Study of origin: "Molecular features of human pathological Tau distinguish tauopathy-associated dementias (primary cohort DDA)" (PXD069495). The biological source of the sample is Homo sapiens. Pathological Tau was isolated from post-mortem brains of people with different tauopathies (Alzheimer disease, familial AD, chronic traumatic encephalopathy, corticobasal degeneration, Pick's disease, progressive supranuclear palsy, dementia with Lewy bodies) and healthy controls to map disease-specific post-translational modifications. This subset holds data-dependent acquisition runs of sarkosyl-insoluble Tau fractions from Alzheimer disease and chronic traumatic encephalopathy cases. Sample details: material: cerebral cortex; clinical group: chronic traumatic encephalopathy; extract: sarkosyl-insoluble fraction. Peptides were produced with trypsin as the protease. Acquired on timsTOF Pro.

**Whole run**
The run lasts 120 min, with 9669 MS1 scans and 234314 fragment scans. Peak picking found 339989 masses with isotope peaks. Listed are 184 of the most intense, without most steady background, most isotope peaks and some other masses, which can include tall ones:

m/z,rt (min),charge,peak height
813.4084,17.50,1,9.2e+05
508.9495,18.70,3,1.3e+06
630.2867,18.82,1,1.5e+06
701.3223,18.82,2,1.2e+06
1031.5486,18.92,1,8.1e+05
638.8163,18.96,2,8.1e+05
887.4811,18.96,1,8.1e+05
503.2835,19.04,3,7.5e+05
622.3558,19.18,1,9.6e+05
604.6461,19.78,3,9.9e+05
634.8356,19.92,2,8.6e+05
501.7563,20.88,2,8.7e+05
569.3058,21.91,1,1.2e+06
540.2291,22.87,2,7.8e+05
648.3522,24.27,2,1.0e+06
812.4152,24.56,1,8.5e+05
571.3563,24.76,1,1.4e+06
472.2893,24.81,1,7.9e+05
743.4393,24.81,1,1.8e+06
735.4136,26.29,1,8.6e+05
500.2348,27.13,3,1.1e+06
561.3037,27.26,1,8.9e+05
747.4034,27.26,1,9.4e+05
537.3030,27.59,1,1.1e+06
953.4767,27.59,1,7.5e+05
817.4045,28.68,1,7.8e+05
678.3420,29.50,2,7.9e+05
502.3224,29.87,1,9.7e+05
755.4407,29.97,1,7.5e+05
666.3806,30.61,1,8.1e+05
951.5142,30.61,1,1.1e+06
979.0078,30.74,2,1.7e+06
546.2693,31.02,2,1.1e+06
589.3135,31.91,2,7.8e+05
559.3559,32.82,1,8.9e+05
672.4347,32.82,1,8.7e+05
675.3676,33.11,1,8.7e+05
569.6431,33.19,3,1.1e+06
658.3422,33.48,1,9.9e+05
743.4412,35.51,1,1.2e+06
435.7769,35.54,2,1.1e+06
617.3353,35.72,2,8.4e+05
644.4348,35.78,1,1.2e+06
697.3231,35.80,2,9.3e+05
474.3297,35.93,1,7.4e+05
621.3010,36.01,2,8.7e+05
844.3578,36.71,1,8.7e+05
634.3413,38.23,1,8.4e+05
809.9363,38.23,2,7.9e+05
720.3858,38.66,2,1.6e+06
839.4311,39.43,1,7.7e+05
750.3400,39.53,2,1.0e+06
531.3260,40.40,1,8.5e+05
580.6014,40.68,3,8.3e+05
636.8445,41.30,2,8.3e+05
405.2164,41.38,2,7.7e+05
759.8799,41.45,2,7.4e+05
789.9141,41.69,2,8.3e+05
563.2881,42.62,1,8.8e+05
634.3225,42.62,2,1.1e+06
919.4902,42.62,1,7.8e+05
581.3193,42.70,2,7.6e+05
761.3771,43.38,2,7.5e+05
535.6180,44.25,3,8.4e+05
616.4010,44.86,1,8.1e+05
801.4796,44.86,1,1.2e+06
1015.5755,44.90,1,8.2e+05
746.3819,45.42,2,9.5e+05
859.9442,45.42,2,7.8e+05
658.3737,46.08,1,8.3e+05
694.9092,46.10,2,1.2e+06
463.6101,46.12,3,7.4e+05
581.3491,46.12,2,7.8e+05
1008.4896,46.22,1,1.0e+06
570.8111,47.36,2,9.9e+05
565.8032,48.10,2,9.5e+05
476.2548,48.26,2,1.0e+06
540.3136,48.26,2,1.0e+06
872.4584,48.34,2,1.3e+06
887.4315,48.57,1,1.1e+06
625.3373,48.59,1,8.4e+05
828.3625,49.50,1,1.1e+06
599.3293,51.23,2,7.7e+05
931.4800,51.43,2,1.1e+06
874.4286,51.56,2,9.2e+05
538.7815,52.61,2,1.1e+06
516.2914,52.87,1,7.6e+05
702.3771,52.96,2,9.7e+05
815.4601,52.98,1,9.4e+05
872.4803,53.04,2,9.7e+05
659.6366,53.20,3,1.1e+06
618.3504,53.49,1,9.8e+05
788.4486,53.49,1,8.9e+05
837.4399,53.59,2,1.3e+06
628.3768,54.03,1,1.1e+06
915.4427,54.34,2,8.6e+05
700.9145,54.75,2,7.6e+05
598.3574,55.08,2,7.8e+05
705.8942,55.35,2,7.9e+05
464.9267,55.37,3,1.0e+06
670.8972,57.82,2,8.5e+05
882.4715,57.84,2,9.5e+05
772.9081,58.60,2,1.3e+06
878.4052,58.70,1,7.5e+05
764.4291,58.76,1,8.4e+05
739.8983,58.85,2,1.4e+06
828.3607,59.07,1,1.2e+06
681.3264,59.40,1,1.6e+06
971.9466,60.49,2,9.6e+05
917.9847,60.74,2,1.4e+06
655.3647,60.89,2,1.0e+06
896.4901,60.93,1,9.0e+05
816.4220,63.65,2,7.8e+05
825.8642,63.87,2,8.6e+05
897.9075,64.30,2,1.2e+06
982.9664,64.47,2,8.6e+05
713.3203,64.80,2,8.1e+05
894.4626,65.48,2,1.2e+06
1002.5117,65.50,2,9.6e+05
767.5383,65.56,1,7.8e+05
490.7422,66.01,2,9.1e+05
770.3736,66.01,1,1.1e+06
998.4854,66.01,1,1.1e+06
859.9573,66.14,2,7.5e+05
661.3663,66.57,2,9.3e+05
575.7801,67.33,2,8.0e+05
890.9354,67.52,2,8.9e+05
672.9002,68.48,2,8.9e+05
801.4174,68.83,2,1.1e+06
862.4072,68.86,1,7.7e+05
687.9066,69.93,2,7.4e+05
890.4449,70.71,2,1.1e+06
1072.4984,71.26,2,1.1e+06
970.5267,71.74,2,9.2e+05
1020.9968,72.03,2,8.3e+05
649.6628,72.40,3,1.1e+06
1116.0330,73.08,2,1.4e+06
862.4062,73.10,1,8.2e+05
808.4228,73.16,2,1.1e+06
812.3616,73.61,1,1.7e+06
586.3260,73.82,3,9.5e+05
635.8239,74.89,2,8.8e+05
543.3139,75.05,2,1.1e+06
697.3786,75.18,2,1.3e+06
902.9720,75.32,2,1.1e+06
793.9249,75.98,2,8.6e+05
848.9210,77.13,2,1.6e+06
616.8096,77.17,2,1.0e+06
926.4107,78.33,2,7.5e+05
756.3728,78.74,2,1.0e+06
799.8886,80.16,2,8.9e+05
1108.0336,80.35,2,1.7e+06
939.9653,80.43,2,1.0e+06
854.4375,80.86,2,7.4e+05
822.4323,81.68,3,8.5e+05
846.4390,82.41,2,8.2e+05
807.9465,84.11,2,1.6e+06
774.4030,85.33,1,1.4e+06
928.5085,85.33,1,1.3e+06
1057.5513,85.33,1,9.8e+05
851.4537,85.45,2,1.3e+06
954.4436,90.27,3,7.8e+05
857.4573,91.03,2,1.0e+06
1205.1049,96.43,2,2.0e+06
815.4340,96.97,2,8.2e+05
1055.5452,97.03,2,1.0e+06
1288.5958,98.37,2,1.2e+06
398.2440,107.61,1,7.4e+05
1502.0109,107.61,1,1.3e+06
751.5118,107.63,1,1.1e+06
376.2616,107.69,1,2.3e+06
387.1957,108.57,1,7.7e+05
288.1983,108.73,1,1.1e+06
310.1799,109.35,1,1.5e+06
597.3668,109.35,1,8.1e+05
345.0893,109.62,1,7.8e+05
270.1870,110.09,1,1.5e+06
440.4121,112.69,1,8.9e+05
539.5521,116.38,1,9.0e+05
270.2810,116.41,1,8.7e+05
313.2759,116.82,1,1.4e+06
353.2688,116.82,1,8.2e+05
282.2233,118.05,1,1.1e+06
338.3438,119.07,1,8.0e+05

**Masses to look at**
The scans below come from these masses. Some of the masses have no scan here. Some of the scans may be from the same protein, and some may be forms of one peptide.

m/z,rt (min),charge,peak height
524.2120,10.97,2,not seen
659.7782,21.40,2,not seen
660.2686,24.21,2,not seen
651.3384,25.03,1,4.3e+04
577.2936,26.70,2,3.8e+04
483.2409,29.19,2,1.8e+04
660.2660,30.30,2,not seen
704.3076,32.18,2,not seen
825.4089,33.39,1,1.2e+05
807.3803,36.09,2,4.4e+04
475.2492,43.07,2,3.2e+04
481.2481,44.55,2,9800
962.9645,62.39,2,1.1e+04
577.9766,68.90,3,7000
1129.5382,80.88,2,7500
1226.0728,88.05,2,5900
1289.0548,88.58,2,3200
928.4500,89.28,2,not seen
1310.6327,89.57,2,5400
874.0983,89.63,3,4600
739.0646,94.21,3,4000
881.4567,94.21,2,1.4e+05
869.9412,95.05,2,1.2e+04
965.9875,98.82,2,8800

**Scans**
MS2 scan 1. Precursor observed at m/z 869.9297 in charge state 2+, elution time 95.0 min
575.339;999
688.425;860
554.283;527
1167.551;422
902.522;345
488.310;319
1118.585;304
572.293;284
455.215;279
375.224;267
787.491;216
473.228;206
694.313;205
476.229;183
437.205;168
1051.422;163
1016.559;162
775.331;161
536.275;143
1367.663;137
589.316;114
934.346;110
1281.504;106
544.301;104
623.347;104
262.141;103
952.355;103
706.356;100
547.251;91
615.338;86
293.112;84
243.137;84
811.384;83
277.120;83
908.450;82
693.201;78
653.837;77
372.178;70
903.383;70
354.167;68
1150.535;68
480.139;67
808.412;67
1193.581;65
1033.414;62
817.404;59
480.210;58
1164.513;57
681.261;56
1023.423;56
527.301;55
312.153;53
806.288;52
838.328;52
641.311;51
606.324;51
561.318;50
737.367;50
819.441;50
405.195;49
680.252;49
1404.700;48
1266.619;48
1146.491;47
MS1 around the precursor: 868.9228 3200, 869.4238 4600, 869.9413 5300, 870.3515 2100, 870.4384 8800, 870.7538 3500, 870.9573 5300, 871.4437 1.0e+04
Putative peptide: ELETVC[Trioxidation]NDVLSLLDK, probable, 90%
From: 14-3-3 protein eta (YWHAH, Q04917)
Peaks accounted for: 262.141 y2 | 375.224 y3 | 488.310 y4 | 575.339 y5 | 688.425 y6 | 787.491 y7 | 902.522 y8 | 1016.559 y9 | 1167.551 y10 | 1266.619 y11 | 1367.663 y12 | 243.137 b2 | 372.178 b3 | 473.228 b4 | 572.293 b5 | 952.355 b8 | 1051.422 b9 | 1164.513 b10 | 1150.535 y10-NH3 | 354.167 b3-H2O | 455.215 b4-H2O | 554.283 b5-H2O | 934.346 b8-H2O | 1033.414 b9-H2O | 1146.491 b10-H2O | 544.301 a5 | 480.139 internal-VC[Trioxidation]ND

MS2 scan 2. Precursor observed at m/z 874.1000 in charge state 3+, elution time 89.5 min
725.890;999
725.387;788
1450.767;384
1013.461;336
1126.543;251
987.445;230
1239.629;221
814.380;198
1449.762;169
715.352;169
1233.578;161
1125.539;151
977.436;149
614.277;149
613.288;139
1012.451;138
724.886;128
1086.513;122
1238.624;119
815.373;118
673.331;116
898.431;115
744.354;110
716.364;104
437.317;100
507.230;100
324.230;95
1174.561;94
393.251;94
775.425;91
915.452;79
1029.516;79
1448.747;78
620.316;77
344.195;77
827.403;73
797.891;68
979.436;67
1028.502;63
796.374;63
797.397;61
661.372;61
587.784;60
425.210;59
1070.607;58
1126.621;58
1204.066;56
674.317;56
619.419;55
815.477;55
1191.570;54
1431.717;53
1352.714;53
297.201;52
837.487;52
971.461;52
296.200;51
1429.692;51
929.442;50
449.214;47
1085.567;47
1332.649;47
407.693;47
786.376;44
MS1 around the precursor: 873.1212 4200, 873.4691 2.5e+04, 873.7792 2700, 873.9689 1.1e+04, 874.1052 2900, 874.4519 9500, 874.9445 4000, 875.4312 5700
Putative peptide: TIPLGGDC[Propionamide]TVYPVFVNEAAYYEK, probable, 90%
From: Aspartoacylase (ASPA, P45381)
Peaks accounted for: 744.354 y6 | 987.445 y8 | 1086.513 y9 | 1233.578 y10 | 1332.649 y11 | 1429.692 y12 | 715.352 y12^2 | 929.442 b9 | 1028.502 b10 | 1191.570 b11

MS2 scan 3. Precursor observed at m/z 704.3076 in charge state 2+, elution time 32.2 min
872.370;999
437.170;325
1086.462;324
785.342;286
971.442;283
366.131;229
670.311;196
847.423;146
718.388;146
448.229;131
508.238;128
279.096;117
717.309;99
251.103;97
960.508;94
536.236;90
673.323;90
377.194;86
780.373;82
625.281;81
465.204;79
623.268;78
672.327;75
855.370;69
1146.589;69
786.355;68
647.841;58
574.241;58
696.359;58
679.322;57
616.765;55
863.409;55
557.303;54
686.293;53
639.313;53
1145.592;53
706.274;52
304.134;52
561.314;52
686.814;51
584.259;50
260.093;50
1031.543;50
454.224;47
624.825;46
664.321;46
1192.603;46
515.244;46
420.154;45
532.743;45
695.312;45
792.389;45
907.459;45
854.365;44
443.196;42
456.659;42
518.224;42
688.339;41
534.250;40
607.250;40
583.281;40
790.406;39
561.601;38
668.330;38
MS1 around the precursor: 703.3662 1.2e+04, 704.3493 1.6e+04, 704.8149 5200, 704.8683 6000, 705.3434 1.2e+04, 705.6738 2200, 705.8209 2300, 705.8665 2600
Putative peptide: ASYDVSDSGQLEH, secure, 99%
From: ATP-dependent 6-phosphofructokinase, platelet type (PFKP, Q01813)
Peaks accounted for: 583.281 y5 | 670.311 y6 | 785.342 y7 | 872.370 y8 | 971.442 y9 | 1086.462 y10 | 625.281 y11^2 | 437.170 b4 | 536.236 b5 | 623.268 b6 | 854.365 y8-H2O | 616.765 y11-NH3^2 | 304.134 b3-H2O | 518.224 b5-H2O | 508.238 a5 | 695.312 precursor-H2O^2 | 251.103 internal-SY | 279.096 internal-YD | 366.131 internal-SYD

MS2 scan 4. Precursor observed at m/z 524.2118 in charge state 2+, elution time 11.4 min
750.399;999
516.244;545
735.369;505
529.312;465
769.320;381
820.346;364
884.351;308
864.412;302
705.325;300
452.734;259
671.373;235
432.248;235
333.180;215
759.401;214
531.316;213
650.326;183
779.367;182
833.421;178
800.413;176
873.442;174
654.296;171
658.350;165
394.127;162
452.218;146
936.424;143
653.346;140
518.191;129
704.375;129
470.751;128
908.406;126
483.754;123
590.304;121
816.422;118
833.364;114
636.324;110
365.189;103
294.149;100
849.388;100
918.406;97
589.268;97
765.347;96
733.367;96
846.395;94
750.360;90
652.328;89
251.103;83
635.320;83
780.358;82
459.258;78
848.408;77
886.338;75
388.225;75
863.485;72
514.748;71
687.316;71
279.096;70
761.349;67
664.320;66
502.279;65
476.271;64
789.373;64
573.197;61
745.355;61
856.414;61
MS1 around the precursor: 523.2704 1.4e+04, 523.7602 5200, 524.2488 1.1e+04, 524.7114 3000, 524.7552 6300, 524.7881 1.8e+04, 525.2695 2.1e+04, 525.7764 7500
Putative peptide: YDDMASAM[Oxidation]K, probable, 85%; else something unlisted, outside chance, 15%
From: 14-3-3 protein eta (YWHAH, Q04917)
Peaks accounted for: 294.149 y2 | 365.189 y3 | 452.218 y4 | 654.296 y6 | 769.320 y7 | 884.351 y8 | 279.096 b2 | 394.127 b3 | 459.258 y5-CH4SO | 705.325 y7-CH4SO | 251.103 a2

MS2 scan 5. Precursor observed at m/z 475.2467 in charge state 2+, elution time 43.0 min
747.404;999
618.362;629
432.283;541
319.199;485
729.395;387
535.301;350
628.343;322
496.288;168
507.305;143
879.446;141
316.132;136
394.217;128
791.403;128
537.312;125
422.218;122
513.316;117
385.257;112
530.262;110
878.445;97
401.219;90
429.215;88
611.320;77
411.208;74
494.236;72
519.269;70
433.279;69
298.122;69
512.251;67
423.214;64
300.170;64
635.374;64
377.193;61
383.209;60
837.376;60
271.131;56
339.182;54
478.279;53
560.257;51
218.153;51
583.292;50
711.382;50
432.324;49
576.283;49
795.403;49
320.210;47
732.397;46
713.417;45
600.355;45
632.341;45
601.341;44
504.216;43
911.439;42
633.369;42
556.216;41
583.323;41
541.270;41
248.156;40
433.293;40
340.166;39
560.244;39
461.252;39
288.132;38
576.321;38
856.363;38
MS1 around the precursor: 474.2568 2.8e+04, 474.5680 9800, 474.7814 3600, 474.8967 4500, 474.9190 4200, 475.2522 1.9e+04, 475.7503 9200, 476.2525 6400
Putative peptide: AMEWITAK, secure, 99%
From: ATP-dependent 6-phosphofructokinase, platelet type (PFKP, Q01813)
Peaks accounted for: 218.153 y2 | 319.199 y3 | 432.283 y4 | 618.362 y5 | 747.404 y6 | 878.445 y7 | 600.355 y5-H2O | 601.341 y5-NH3 | 729.395 y6-H2O | 288.132 internal-EW-CO | 300.170 internal-WI | 316.132 internal-EW | 383.209 internal-WIT-H2O | 401.219 internal-WIT | 429.215 internal-EWI | 530.262 internal-EWIT | 560.257 internal-MEWI

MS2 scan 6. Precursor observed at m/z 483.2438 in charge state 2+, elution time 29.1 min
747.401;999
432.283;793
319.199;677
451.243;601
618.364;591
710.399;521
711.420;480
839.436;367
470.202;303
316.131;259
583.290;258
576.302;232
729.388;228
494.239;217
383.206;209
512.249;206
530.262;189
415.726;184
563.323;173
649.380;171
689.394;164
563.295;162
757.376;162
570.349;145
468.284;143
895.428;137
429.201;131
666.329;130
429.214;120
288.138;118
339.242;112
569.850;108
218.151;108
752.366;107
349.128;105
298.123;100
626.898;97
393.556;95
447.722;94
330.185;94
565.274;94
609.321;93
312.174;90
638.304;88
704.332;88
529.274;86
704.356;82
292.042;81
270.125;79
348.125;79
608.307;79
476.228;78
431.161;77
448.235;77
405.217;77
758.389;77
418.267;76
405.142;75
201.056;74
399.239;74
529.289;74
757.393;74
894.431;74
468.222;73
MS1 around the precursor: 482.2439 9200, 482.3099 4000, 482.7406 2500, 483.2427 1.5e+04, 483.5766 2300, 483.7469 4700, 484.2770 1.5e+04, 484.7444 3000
Against scan 5, this peptide measures about 15.99 Da heavier. Shared peaks include that scan's y2, y3, y4, y5 and y6. Moved by the same mass: that scan's y7 to 894.431.
Putative peptide: AM[Oxidation]EWITAK, secure, 99%
From: ATP-dependent 6-phosphofructokinase, platelet type (PFKP, Q01813)
Peaks accounted for: 218.151 y2 | 319.199 y3 | 432.283 y4 | 618.364 y5 | 747.401 y6 | 894.431 y7 | 447.722 y7^2 | 348.125 b3 | 729.388 y6-H2O | 415.726 y7-CH4SO^2 | 470.202 b4-CH4SO | 583.290 b5-CH4SO | 451.243 precursor-CH4SO^2 | 429.214 internal-EWI | 530.262 internal-EWIT

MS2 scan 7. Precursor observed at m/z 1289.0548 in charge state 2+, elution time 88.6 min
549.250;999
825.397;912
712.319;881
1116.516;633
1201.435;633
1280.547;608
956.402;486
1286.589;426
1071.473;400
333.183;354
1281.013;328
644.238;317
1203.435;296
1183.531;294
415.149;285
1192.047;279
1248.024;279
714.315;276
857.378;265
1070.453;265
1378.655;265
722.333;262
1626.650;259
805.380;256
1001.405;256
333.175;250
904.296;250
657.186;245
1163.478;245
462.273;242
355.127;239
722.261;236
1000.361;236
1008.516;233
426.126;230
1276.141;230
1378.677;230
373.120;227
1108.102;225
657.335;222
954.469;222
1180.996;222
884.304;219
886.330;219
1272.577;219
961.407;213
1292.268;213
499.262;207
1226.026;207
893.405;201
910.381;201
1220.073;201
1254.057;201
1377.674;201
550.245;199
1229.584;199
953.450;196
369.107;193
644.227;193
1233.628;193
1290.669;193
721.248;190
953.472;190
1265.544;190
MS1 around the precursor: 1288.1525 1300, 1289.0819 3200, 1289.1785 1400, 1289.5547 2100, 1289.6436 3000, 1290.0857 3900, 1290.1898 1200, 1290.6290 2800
Putative peptide: ESC[Propionamide]SENYTTDFIYQLYSEEGK, secure, 99%
From: ATP-dependent 6-phosphofructokinase, platelet type (PFKP, Q01813)
Peaks accounted for: 333.175 y3 | 549.250 y5 | 712.319 y6 | 825.397 y7 | 953.450 y8 | 1116.516 y9 | 1229.584 y10 | 1180.996 y19^2 | 721.248 b6 | 884.304 b7 | 1201.435 b10 | 373.120 b3-H2O | 1280.547 precursor-NH3^2

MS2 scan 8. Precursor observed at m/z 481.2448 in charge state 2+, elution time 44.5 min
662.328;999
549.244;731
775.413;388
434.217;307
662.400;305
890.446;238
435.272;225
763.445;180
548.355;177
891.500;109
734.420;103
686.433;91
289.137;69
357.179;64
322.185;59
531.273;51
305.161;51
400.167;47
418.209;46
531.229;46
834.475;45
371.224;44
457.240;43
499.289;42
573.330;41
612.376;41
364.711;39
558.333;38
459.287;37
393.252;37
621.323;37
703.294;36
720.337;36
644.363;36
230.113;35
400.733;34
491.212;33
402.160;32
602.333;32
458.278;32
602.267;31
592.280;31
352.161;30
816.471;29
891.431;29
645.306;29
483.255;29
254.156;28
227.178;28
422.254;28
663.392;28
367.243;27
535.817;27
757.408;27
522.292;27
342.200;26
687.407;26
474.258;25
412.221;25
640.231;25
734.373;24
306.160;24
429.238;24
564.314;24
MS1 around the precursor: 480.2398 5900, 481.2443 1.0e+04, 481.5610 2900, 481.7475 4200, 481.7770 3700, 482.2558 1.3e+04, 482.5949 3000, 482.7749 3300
Putative peptide: ADILDQMR, secure, 99%
From: Aspartoacylase (ASPA, P45381)
Peaks accounted for: 306.160 y2 | 434.217 y3 | 549.244 y4 | 662.328 y5 | 775.413 y6 | 890.446 y7 | 289.137 y2-NH3 | 531.229 y4-H2O | 645.306 y5-NH3 | 757.408 y6-H2O | 342.200 internal-DIL | 357.179 internal-LDQ

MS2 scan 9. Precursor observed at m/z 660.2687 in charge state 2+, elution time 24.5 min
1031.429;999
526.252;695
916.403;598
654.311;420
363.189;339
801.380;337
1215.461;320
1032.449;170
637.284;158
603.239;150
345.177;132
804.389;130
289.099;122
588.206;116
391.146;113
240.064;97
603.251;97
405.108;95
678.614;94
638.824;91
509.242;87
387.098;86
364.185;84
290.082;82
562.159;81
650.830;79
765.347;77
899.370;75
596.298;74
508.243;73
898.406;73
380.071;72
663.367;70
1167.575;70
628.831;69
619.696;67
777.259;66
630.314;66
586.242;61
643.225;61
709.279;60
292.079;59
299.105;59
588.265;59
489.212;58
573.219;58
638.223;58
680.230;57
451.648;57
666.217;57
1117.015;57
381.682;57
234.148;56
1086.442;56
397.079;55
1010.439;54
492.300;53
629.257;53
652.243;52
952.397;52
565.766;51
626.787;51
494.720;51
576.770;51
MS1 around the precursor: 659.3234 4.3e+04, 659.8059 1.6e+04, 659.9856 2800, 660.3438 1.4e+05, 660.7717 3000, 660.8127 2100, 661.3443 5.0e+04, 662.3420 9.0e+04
Putative peptide: NC[Propionamide]N[Deamidated]DFQYESK, secure, 99%
From: 14-3-3 protein eta (YWHAH, Q04917)
Peaks accounted for: 234.148 y2 | 363.189 y3 | 526.252 y4 | 654.311 y5 | 801.380 y6 | 916.403 y7 | 1031.429 y8 | 603.239 y9^2 | 289.099 b2 | 666.217 b5 | 345.177 y3-H2O | 508.243 y4-H2O | 637.284 y5-NH3 | 898.406 y7-H2O | 899.370 y7-NH3 | 387.098 b3-NH3 | 777.259 b6-NH3 | 638.223 a5 | 290.082 internal-C[Propionamide]N[Deamidated] | 405.108 internal-C[Propionamide]N[Deamidated]D

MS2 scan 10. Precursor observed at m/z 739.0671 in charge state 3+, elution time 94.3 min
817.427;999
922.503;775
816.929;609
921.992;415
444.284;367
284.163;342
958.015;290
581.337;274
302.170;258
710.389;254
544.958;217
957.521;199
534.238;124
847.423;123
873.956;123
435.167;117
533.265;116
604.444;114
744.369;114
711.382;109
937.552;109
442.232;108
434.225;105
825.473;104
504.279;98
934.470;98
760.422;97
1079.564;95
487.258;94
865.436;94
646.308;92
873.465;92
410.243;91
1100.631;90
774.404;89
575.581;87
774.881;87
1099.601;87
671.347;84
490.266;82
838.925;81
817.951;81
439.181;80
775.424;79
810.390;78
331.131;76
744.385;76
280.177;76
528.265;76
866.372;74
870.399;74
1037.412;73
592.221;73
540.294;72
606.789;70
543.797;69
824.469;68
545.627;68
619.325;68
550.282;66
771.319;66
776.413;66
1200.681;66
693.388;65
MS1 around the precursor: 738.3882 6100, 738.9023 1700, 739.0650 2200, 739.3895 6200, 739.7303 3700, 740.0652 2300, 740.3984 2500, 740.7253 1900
Putative peptide: TSLAPLPC[Propionamide]YVYLIEHPSLK, probable, 90%
From: Aspartoacylase (ASPA, P45381)
Peaks accounted for: 444.284 y4 | 581.337 y5 | 710.389 y6 | 1099.601 y9 | 816.929 y13^2 | 873.465 y14^2 | 921.992 y15^2 | 957.521 y16^2 | 302.170 b3 | 284.163 b3-H2O | 435.167 internal-PC[Propionamide]Y | 534.238 internal-PC[Propionamide]YV | 744.369 internal-PLPC[Propionamide]YV | 817.427 y13^2 M+1 | 958.015 y16^2 M+1

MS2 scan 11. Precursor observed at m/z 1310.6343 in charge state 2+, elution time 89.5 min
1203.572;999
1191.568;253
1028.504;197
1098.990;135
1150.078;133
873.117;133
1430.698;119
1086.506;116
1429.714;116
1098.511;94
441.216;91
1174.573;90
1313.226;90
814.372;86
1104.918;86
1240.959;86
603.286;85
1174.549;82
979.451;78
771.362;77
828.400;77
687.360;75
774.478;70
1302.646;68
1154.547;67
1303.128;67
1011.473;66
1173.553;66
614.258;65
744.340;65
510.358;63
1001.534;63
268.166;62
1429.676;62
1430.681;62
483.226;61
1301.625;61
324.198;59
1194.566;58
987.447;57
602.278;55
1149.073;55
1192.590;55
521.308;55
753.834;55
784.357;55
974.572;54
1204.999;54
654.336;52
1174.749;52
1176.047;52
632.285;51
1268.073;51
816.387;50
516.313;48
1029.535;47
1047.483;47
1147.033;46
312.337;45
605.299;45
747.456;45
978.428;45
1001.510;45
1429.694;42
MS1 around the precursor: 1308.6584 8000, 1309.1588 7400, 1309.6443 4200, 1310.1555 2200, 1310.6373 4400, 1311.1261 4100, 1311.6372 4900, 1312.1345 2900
The same neutral mass as scan 2, in a different charge state and at about the same time. The peaks in common include scan 2's b10, b11, y8, y9 and y12.
Putative peptide: TIPLGGDC[Propionamide]TVYPVFVNEAAYYEK, probable, 90%
From: Aspartoacylase (ASPA, P45381)
Peaks accounted for: 602.278 y4 | 987.447 y8 | 1086.506 y9 | 1429.694 y12 | 1098.511 y19^2 | 1203.572 y21^2 | 654.336 b7 | 828.400 b8 | 1028.504 b10 | 1191.568 b11 | 1194.566 y21-H2O^2 | 521.308 b6-H2O | 1173.553 b11-H2O | 1301.625 precursor-H2O^2 | 268.166 internal-PLG | 614.258 internal-PLGGDC[Propionamide] | 1174.549 b11-H2O M+1

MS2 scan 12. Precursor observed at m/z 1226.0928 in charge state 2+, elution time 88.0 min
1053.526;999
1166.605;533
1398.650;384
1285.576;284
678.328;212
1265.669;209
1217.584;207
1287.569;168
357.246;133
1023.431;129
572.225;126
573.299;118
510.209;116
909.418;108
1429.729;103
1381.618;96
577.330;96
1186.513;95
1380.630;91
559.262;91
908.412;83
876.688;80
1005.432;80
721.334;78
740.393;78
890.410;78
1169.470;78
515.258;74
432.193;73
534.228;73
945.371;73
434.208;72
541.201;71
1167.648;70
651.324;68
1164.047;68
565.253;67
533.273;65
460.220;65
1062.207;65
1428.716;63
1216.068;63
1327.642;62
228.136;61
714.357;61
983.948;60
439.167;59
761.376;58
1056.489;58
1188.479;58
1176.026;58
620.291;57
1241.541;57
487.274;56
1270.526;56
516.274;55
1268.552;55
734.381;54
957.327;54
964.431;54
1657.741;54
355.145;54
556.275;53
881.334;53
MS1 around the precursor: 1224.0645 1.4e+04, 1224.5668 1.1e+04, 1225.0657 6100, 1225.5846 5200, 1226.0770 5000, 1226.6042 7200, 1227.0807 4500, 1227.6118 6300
Putative peptide: LNIC[Propionamide]YTEDYVLPSEYYGPLK, secure, 99%
From: Ras GTPase-activating protein 2 (RASA2, Q15283)
Peaks accounted for: 357.246 y3 | 577.330 y5 | 740.393 y6 | 1053.526 y9 | 1166.605 y10 | 1265.669 y11 | 1428.716 y12 | 228.136 b2 | 515.258 b4 | 678.328 b5 | 908.412 b7 | 1023.431 b8 | 1186.513 b9 | 1285.576 b10 | 1398.650 b11 | 761.376 b6-H2O | 890.410 b7-H2O | 1005.432 b8-H2O | 1169.470 b9-NH3 | 1268.552 b10-NH3 | 1380.630 b11-H2O | 1381.618 b11-NH3 | 1217.584 precursor-NH3^2 | 1429.729 y12 M+1

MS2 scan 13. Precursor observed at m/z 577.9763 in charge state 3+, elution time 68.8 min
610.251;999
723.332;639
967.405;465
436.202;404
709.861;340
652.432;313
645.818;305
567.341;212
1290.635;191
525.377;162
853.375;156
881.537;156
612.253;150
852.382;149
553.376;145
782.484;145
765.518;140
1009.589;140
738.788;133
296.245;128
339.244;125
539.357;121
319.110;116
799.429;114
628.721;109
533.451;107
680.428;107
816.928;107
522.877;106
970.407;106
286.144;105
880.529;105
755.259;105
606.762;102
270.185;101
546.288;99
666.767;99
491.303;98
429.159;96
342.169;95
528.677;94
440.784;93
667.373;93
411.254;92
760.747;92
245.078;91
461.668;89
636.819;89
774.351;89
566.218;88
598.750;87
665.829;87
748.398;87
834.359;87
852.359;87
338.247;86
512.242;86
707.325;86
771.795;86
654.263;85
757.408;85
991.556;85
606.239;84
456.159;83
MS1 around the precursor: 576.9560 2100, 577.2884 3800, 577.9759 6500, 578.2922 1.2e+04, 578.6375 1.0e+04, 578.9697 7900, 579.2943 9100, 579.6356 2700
Putative peptide: VTLKPILDEIC[Propionamide]DSSK, secure, 99%
From: Ras GTPase-activating protein 2 (RASA2, Q15283)
Peaks accounted for: 436.202 y4 | 610.251 y5 | 723.332 y6 | 852.382 y7 | 967.405 y8 | 1290.635 y11 | 645.818 y11^2 | 709.861 y12^2 | 816.928 y14^2 | 539.357 b5 | 270.185 b5^2 | 652.432 b6 | 765.518 b7 | 440.784 b8^2 | 1009.589 b9 | 834.359 y7-H2O | 636.819 y11-H2O^2 | 757.408 y13-H2O^2 | 245.078 internal-DE

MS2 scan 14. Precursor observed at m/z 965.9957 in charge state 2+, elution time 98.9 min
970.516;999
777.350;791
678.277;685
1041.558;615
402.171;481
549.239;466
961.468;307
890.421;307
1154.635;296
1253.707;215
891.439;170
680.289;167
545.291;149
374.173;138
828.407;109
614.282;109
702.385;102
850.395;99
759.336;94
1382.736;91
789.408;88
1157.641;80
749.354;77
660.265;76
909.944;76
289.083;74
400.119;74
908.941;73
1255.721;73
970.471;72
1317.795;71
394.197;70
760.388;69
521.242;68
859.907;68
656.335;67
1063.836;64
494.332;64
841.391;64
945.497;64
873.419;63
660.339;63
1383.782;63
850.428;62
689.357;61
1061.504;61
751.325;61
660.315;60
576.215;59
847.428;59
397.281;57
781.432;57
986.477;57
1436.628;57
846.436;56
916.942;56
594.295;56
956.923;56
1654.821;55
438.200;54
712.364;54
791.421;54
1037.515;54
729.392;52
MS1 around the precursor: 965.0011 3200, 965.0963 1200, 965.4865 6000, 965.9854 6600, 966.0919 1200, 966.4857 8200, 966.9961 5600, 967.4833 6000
Putative peptide: DSASPRYIFTM[Oxidation]LSSLAR, probable, 90%
From: DNA topoisomerase 2-alpha (TOP2A, P11388)
Peaks accounted for: 1041.558 y9 | 1154.635 y10 | 614.282 b6 | 777.350 b7 | 890.421 b8 | 1037.515 b9 | 759.336 b7-H2O | 873.419 b8-NH3

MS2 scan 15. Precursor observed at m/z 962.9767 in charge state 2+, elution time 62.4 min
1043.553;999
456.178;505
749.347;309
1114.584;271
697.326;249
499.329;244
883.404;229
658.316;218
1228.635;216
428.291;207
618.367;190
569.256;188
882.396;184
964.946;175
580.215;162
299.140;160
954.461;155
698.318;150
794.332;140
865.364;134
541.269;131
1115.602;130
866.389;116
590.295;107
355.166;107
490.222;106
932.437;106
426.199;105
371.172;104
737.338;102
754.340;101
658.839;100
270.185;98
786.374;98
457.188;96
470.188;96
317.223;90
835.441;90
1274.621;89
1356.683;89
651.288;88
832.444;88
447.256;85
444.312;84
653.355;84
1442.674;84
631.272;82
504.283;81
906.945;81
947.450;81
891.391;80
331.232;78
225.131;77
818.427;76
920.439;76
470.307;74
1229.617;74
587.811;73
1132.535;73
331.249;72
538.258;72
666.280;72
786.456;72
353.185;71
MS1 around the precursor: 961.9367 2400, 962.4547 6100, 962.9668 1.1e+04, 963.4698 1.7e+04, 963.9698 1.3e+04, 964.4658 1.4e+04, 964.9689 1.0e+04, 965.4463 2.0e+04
Putative peptide: YYEIQNAPEQAC[Propionamide]LLAK, secure, 99%
From: 14-3-3 protein eta (YWHAH, Q04917)
Peaks accounted for: 331.232 y3 | 444.312 y4 | 618.367 y5 | 1043.553 y9 | 1114.584 y10 | 1228.635 y11 | 1356.683 y12 | 456.178 b3 | 569.256 b4 | 697.326 b5 | 882.396 b7 | 794.332 b6-NH3 | 865.364 b7-NH3 | 299.140 a2 | 954.461 precursor-NH3^2 | 426.199 internal-APEQ

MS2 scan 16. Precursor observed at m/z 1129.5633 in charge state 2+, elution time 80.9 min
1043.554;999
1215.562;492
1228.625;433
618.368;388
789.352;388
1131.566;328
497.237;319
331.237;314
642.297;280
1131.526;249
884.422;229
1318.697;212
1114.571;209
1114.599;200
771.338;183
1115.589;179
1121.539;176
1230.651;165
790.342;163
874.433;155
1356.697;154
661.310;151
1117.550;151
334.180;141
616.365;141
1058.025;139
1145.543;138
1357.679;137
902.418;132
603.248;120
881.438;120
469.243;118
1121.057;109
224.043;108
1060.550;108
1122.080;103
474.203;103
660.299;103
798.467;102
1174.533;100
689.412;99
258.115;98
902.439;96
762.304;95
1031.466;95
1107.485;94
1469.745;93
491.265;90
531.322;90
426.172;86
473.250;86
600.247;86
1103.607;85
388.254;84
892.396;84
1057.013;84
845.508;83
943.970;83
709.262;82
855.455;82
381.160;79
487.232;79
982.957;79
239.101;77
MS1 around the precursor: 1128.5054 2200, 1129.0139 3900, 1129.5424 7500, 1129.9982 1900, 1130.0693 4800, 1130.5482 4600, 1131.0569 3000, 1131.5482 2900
Against scan 15, the neutral mass is about 333.17 Da heavier. The peaks in common include scan 15's y3, y5, y9, y10, y11 and y12. Moved by the same mass: scan 15's b3 to 789.352 (b6 here), b4 to 902.439 (b7 here), b7 to 1215.562 (b10 here).
Putative peptide: SVFYYEIQNAPEQAC[Propionamide]LLAK, secure, 99%
From: 14-3-3 protein eta (YWHAH, Q04917)
Peaks accounted for: 331.237 y3 | 618.368 y5 | 689.412 y6 | 1043.554 y9 | 1114.599 y10 | 1228.625 y11 | 1356.697 y12 | 881.438 y15^2 | 334.180 b3 | 497.237 b4 | 660.299 b5 | 789.352 b6 | 902.439 b7 | 1215.562 b10 | 642.297 b5-H2O | 771.338 b6-H2O | 884.422 b7-H2O | 469.243 a4 | 874.433 a7 | 1121.057 precursor-NH3^2 | 474.203 internal-FYY | 487.232 internal-QAC[Propionamide]L | 600.247 internal-PEQAC[Propionamide] | 603.248 internal-FYYE

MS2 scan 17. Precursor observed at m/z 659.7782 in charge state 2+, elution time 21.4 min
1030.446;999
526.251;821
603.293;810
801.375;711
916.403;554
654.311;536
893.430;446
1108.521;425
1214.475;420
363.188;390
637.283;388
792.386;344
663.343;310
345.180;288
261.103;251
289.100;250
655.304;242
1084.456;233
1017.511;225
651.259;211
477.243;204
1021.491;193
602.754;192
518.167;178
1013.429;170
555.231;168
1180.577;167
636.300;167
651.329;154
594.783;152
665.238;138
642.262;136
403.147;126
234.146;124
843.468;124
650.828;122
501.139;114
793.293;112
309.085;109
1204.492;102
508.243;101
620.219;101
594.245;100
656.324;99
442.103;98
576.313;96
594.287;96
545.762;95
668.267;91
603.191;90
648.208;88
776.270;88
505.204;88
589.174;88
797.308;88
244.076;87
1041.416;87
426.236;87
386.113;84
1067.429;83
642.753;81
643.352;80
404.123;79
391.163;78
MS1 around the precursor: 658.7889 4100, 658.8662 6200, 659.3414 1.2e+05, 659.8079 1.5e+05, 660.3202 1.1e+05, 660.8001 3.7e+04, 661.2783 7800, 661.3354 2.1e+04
Compared with scan 9, the neutral mass is about 0.98 Da lighter. The peaks in common include scan 9's b2, y2, y3, y4, y5, y6 and y7. Moved by the same mass, divided by the ion's charge: that scan's b5 to 665.238, y8 to 1030.446, y9^2 to 602.754.
Putative peptide: NC[Propionamide]NDFQYESK, secure, 99%
From: 14-3-3 protein eta (YWHAH, Q04917)
Peaks accounted for: 234.146 y2 | 363.188 y3 | 526.251 y4 | 654.311 y5 | 801.375 y6 | 916.403 y7 | 1030.446 y8 | 1204.492 y9 | 602.754 y9^2 | 289.100 b2 | 403.147 b3 | 518.167 b4 | 665.238 b5 | 793.293 b6 | 345.180 y3-H2O | 508.243 y4-H2O | 636.300 y5-H2O | 637.283 y5-NH3 | 1013.429 y8-NH3 | 594.245 y9-NH3^2 | 386.113 b3-NH3 | 501.139 b4-NH3 | 648.208 b5-NH3 | 776.270 b6-NH3 | 261.103 a2 | 651.259 precursor-NH3^2 | 391.163 internal-DFQ | 404.123 internal-C[Propionamide]ND | 505.204 internal-NDFQ
Probable second peptide in the scan: LPSQTESVTSNR/2 at m/z 659.84, with 426.236 b4 | 477.243 y4 | 576.313 y5 | 656.324 b6 | 663.343 y6 | 792.386 y7 | 893.430 y8 | 1021.491 y9 | 1108.521 y10

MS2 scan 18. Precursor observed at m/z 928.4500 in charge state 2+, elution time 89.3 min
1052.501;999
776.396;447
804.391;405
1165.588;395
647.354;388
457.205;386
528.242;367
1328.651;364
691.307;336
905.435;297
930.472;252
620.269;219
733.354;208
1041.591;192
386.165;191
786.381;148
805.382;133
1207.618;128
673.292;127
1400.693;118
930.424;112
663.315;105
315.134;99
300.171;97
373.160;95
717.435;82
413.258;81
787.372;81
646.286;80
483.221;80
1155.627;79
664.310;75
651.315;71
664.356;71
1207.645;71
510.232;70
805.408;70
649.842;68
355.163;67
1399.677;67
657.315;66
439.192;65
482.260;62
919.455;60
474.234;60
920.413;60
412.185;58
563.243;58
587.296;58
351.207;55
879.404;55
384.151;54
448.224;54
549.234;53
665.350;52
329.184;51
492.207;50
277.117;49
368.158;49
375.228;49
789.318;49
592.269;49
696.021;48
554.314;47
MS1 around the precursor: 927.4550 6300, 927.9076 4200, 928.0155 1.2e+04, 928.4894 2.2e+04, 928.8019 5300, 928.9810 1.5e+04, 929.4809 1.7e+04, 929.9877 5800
Putative peptide: AAGADAAYIFEEPFDIR, secure, 99%
From: ATP-dependent 6-phosphofructokinase, platelet type (PFKP, Q01813)
Peaks accounted for: 647.354 y5 | 776.396 y6 | 905.435 y7 | 1052.501 y8 | 1165.588 y9 | 1328.651 y10 | 1399.677 y11 | 386.165 b5 | 457.205 b6 | 528.242 b7 | 691.307 b8 | 804.391 b9 | 368.158 b5-H2O | 439.192 b6-H2O | 510.232 b7-H2O | 673.292 b8-H2O | 786.381 b9-H2O | 277.117 internal-FE

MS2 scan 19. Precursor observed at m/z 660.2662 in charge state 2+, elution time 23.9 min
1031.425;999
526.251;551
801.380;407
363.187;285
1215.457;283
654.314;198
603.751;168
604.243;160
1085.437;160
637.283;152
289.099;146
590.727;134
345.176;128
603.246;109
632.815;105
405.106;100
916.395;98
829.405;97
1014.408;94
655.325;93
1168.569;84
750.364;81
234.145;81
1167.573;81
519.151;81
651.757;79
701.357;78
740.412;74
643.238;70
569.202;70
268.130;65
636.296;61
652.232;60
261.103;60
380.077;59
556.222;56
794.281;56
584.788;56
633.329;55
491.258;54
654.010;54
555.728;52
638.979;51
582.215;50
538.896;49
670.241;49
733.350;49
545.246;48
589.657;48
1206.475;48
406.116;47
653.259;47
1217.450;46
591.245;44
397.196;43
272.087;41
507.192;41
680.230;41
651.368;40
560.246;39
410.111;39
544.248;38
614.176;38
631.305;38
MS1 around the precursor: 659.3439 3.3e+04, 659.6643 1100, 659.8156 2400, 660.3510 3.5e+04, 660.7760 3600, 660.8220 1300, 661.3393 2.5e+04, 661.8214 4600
Same precursor as scan 9. Shared peaks include that scan's y2, y3, y4, y5, y6, y7, y8 and y9^2.
Putative peptide: NC[Propionamide]N[Deamidated]DFQYESK, secure, 98%
From: 14-3-3 protein eta (YWHAH, Q04917)
Peaks accounted for: 234.145 y2 | 363.187 y3 | 526.251 y4 | 654.314 y5 | 801.380 y6 | 916.395 y7 | 1031.425 y8 | 603.246 y9^2 | 289.099 b2 | 519.151 b4 | 794.281 b6 | 345.176 y3-H2O | 636.296 y5-H2O | 637.283 y5-NH3 | 1014.408 y8-NH3 | 261.103 a2 | 651.757 precursor-NH3^2 | 405.106 internal-C[Propionamide]N[Deamidated]D

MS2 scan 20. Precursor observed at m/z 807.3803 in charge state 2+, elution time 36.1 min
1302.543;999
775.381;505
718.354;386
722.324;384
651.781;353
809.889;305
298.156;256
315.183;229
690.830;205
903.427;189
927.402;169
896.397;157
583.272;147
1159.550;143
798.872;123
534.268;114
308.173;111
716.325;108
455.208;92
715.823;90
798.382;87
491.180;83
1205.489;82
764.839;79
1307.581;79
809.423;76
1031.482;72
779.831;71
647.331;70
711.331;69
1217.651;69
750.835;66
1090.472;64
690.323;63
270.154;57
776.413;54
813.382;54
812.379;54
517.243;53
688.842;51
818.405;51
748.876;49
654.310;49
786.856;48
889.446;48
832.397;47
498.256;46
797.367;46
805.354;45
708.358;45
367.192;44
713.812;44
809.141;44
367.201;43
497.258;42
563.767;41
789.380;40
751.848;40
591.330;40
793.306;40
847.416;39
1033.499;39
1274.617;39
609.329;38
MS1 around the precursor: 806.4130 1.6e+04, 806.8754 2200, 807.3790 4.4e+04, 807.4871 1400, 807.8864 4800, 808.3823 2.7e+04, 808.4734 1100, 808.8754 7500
Putative peptide: LGHM[Oxidation]QQGGAPSPFDR, secure, 99%
From: ATP-dependent 6-phosphofructokinase, platelet type (PFKP, Q01813)
Peaks accounted for: 534.268 y4 | 718.354 y6 | 789.380 y7 | 903.427 y9 | 1031.482 y10 | 1159.550 y11 | 722.324 y13^2 | 750.835 y14^2 | 308.173 b3 | 455.208 b4 | 583.272 b5 | 711.331 b6 | 896.397 b9 | 517.243 y4-NH3 | 690.323 y13-CH4SO^2 | 713.812 y13-NH3^2 | 647.331 b6-CH4SO | 1307.581 b13-NH3 | 775.381 precursor-CH4SO^2 | 798.382 precursor-H2O^2 | 798.872 precursor-NH3^2

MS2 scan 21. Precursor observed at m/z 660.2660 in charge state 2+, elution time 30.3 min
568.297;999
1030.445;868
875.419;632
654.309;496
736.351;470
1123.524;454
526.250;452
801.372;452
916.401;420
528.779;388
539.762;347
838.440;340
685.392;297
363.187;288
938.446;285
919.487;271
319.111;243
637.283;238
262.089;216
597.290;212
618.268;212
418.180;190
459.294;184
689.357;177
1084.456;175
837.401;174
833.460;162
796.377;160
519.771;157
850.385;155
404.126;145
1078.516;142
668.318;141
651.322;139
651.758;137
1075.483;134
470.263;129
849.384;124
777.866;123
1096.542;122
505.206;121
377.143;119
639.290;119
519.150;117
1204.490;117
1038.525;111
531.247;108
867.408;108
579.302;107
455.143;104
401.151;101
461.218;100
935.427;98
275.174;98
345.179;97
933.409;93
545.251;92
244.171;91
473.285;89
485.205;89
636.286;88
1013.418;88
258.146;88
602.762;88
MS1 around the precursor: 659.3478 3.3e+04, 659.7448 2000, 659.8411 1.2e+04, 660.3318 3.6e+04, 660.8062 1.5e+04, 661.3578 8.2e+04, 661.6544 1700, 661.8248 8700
Same precursor as scan 19, but 6 min later. A modification may sit on another residue here, which would move the fragments between the two sites. The peaks in common include scan 19's b4, y3, y4, y5, y6 and y7.
Putative peptide: N[Deamidated]C[Propionamide]NDFQYESK, secure, 99%
From: 14-3-3 protein eta (YWHAH, Q04917)
Peaks accounted for: 363.187 y3 | 526.250 y4 | 654.309 y5 | 801.372 y6 | 916.401 y7 | 1030.445 y8 | 1204.490 y9 | 404.126 b3 | 519.150 b4 | 345.179 y3-H2O | 637.283 y5-NH3 | 1013.418 y8-NH3 | 262.089 a2 | 377.143 internal-NDF | 505.206 internal-NDFQ

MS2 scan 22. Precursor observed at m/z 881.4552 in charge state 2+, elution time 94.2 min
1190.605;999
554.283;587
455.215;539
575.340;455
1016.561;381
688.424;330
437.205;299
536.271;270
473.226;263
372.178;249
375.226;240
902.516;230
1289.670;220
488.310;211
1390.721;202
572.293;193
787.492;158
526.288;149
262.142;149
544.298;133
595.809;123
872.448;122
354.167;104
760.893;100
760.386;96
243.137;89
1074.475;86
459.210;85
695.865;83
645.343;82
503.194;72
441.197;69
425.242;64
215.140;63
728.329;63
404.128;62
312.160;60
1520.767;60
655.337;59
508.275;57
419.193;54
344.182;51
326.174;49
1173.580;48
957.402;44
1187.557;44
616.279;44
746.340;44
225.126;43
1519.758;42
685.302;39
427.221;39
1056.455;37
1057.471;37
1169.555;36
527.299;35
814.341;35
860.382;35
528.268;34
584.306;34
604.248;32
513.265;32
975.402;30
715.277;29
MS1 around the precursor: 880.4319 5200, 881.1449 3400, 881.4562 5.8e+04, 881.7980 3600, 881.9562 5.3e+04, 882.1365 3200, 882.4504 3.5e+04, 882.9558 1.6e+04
Relative to scan 1, the neutral mass is about 23.05 Da heavier. Shared peaks include scan 1's y2, y3, y4, y5, y6, y7, y8 and y9. Shifted by that mass: that scan's b8 to 975.402, b9 to 1074.475, b10 to 1187.557, y10 to 1190.605, y11 to 1289.670.
Putative peptide: ELETVC[Propionamide]NDVLSLLDK, secure, 99%
From: 14-3-3 protein eta (YWHAH, Q04917)
Peaks accounted for: 262.142 y2 | 375.226 y3 | 488.310 y4 | 575.340 y5 | 688.424 y6 | 787.492 y7 | 902.516 y8 | 1016.561 y9 | 1190.605 y10 | 595.809 y10^2 | 1289.670 y11 | 645.343 y11^2 | 1390.721 y12 | 695.865 y12^2 | 1519.758 y13 | 760.386 y13^2 | 243.137 b2 | 372.178 b3 | 473.226 b4 | 572.293 b5 | 746.340 b6 | 860.382 b7 | 975.402 b8 | 1074.475 b9 | 1187.557 b10 | 1173.580 y10-NH3 | 225.126 b2-H2O | 354.167 b3-H2O | 455.215 b4-H2O | 554.283 b5-H2O | 728.329 b6-H2O | 957.402 b8-H2O | 1056.455 b9-H2O | 1169.555 b10-H2O | 215.140 a2 | 344.182 a3 | 544.298 a5 | 872.448 precursor-H2O^2 | 503.194 internal-VC[Propionamide]ND | 760.893 y13^2 M+1 | 1520.767 y13 M+1

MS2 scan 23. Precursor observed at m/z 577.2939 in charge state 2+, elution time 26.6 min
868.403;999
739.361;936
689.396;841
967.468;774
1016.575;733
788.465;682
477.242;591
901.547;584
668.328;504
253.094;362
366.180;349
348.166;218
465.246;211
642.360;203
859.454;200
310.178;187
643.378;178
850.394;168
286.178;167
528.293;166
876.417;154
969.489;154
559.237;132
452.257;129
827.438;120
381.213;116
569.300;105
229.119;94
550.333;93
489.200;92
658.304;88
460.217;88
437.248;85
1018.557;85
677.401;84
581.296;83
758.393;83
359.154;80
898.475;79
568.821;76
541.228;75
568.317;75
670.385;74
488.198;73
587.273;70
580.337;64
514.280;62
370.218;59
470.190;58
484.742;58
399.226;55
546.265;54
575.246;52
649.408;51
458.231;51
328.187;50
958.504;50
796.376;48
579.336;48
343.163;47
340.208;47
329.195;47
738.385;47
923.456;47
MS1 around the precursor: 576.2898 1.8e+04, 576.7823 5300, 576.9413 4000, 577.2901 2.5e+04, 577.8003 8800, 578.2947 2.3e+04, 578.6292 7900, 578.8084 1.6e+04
Putative peptide: SVVEASEAAYK, secure, 99%
From: 14-3-3 protein eta (YWHAH, Q04917)
Peaks accounted for: 310.178 y2 | 381.213 y3 | 452.257 y4 | 581.296 y5 | 668.328 y6 | 739.361 y7 | 868.403 y8 | 967.468 y9 | 286.178 b3 | 850.394 y8-H2O | 328.187 internal-VVE | 399.226 internal-VVEA

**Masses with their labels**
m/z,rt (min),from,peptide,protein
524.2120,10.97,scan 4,YDDMASAM[Oxidation]K,YWHAH
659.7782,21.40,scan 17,NC[Propionamide]NDFQYESK,YWHAH
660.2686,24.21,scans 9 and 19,NC[Propionamide]N[Deamidated]DFQYESK,YWHAH
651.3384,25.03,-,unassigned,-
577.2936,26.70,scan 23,SVVEASEAAYK,YWHAH
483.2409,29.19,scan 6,AM[Oxidation]EWITAK,PFKP
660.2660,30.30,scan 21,N[Deamidated]C[Propionamide]NDFQYESK,YWHAH
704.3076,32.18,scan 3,ASYDVSDSGQLEH,PFKP
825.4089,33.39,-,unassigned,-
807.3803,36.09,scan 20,LGHM[Oxidation]QQGGAPSPFDR,PFKP
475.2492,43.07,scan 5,AMEWITAK,PFKP
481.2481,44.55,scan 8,ADILDQMR,ASPA
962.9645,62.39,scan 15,YYEIQNAPEQAC[Propionamide]LLAK,YWHAH
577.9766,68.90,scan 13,VTLKPILDEIC[Propionamide]DSSK,RASA2
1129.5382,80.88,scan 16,SVFYYEIQNAPEQAC[Propionamide]LLAK,YWHAH
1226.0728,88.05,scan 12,LNIC[Propionamide]YTEDYVLPSEYYGPLK,RASA2
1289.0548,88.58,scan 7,ESC[Propionamide]SENYTTDFIYQLYSEEGK,PFKP
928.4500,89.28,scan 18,AAGADAAYIFEEPFDIR,PFKP
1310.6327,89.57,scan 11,TIPLGGDC[Propionamide]TVYPVFVNEAAYYEK,ASPA
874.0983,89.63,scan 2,TIPLGGDC[Propionamide]TVYPVFVNEAAYYEK,ASPA
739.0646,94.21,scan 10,TSLAPLPC[Propionamide]YVYLIEHPSLK,ASPA
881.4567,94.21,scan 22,ELETVC[Propionamide]NDVLSLLDK,YWHAH
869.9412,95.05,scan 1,ELETVC[Trioxidation]NDVLSLLDK,YWHAH
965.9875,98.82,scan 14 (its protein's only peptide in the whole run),DSASPRYIFTM[Oxidation]LSSLAR,TOP2A (rests on one peptide)

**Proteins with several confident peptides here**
- Scans 1, 4, 9, 15, 16, 17, 19, 21, 22 and 23: 6 peptides of 14-3-3 protein eta (YWHAH, Q04917). These scans cover residues 20-28, 92-106, 111-120, 145-155 and 180-198 of its 246 residues.
- Scans 2, 8, 10 and 11: 3 peptides of Aspartoacylase (ASPA, P45381). These scans cover residues 145-163, 189-196 and 269-291 of its 313 residues.
- Scans 3, 5, 6, 7, 18 and 20: 5 peptides of ATP-dependent 6-phosphofructokinase, platelet type (PFKP, Q01813). These scans cover residues 597-613, 639-659, 669-683, 693-700 and 766-778 of its 784 residues.
- Scans 12 and 13: 2 peptides of Ras GTPase-activating protein 2 (RASA2, Q15283). These scans cover residues 311-330 and 420-434 of its 850 residues.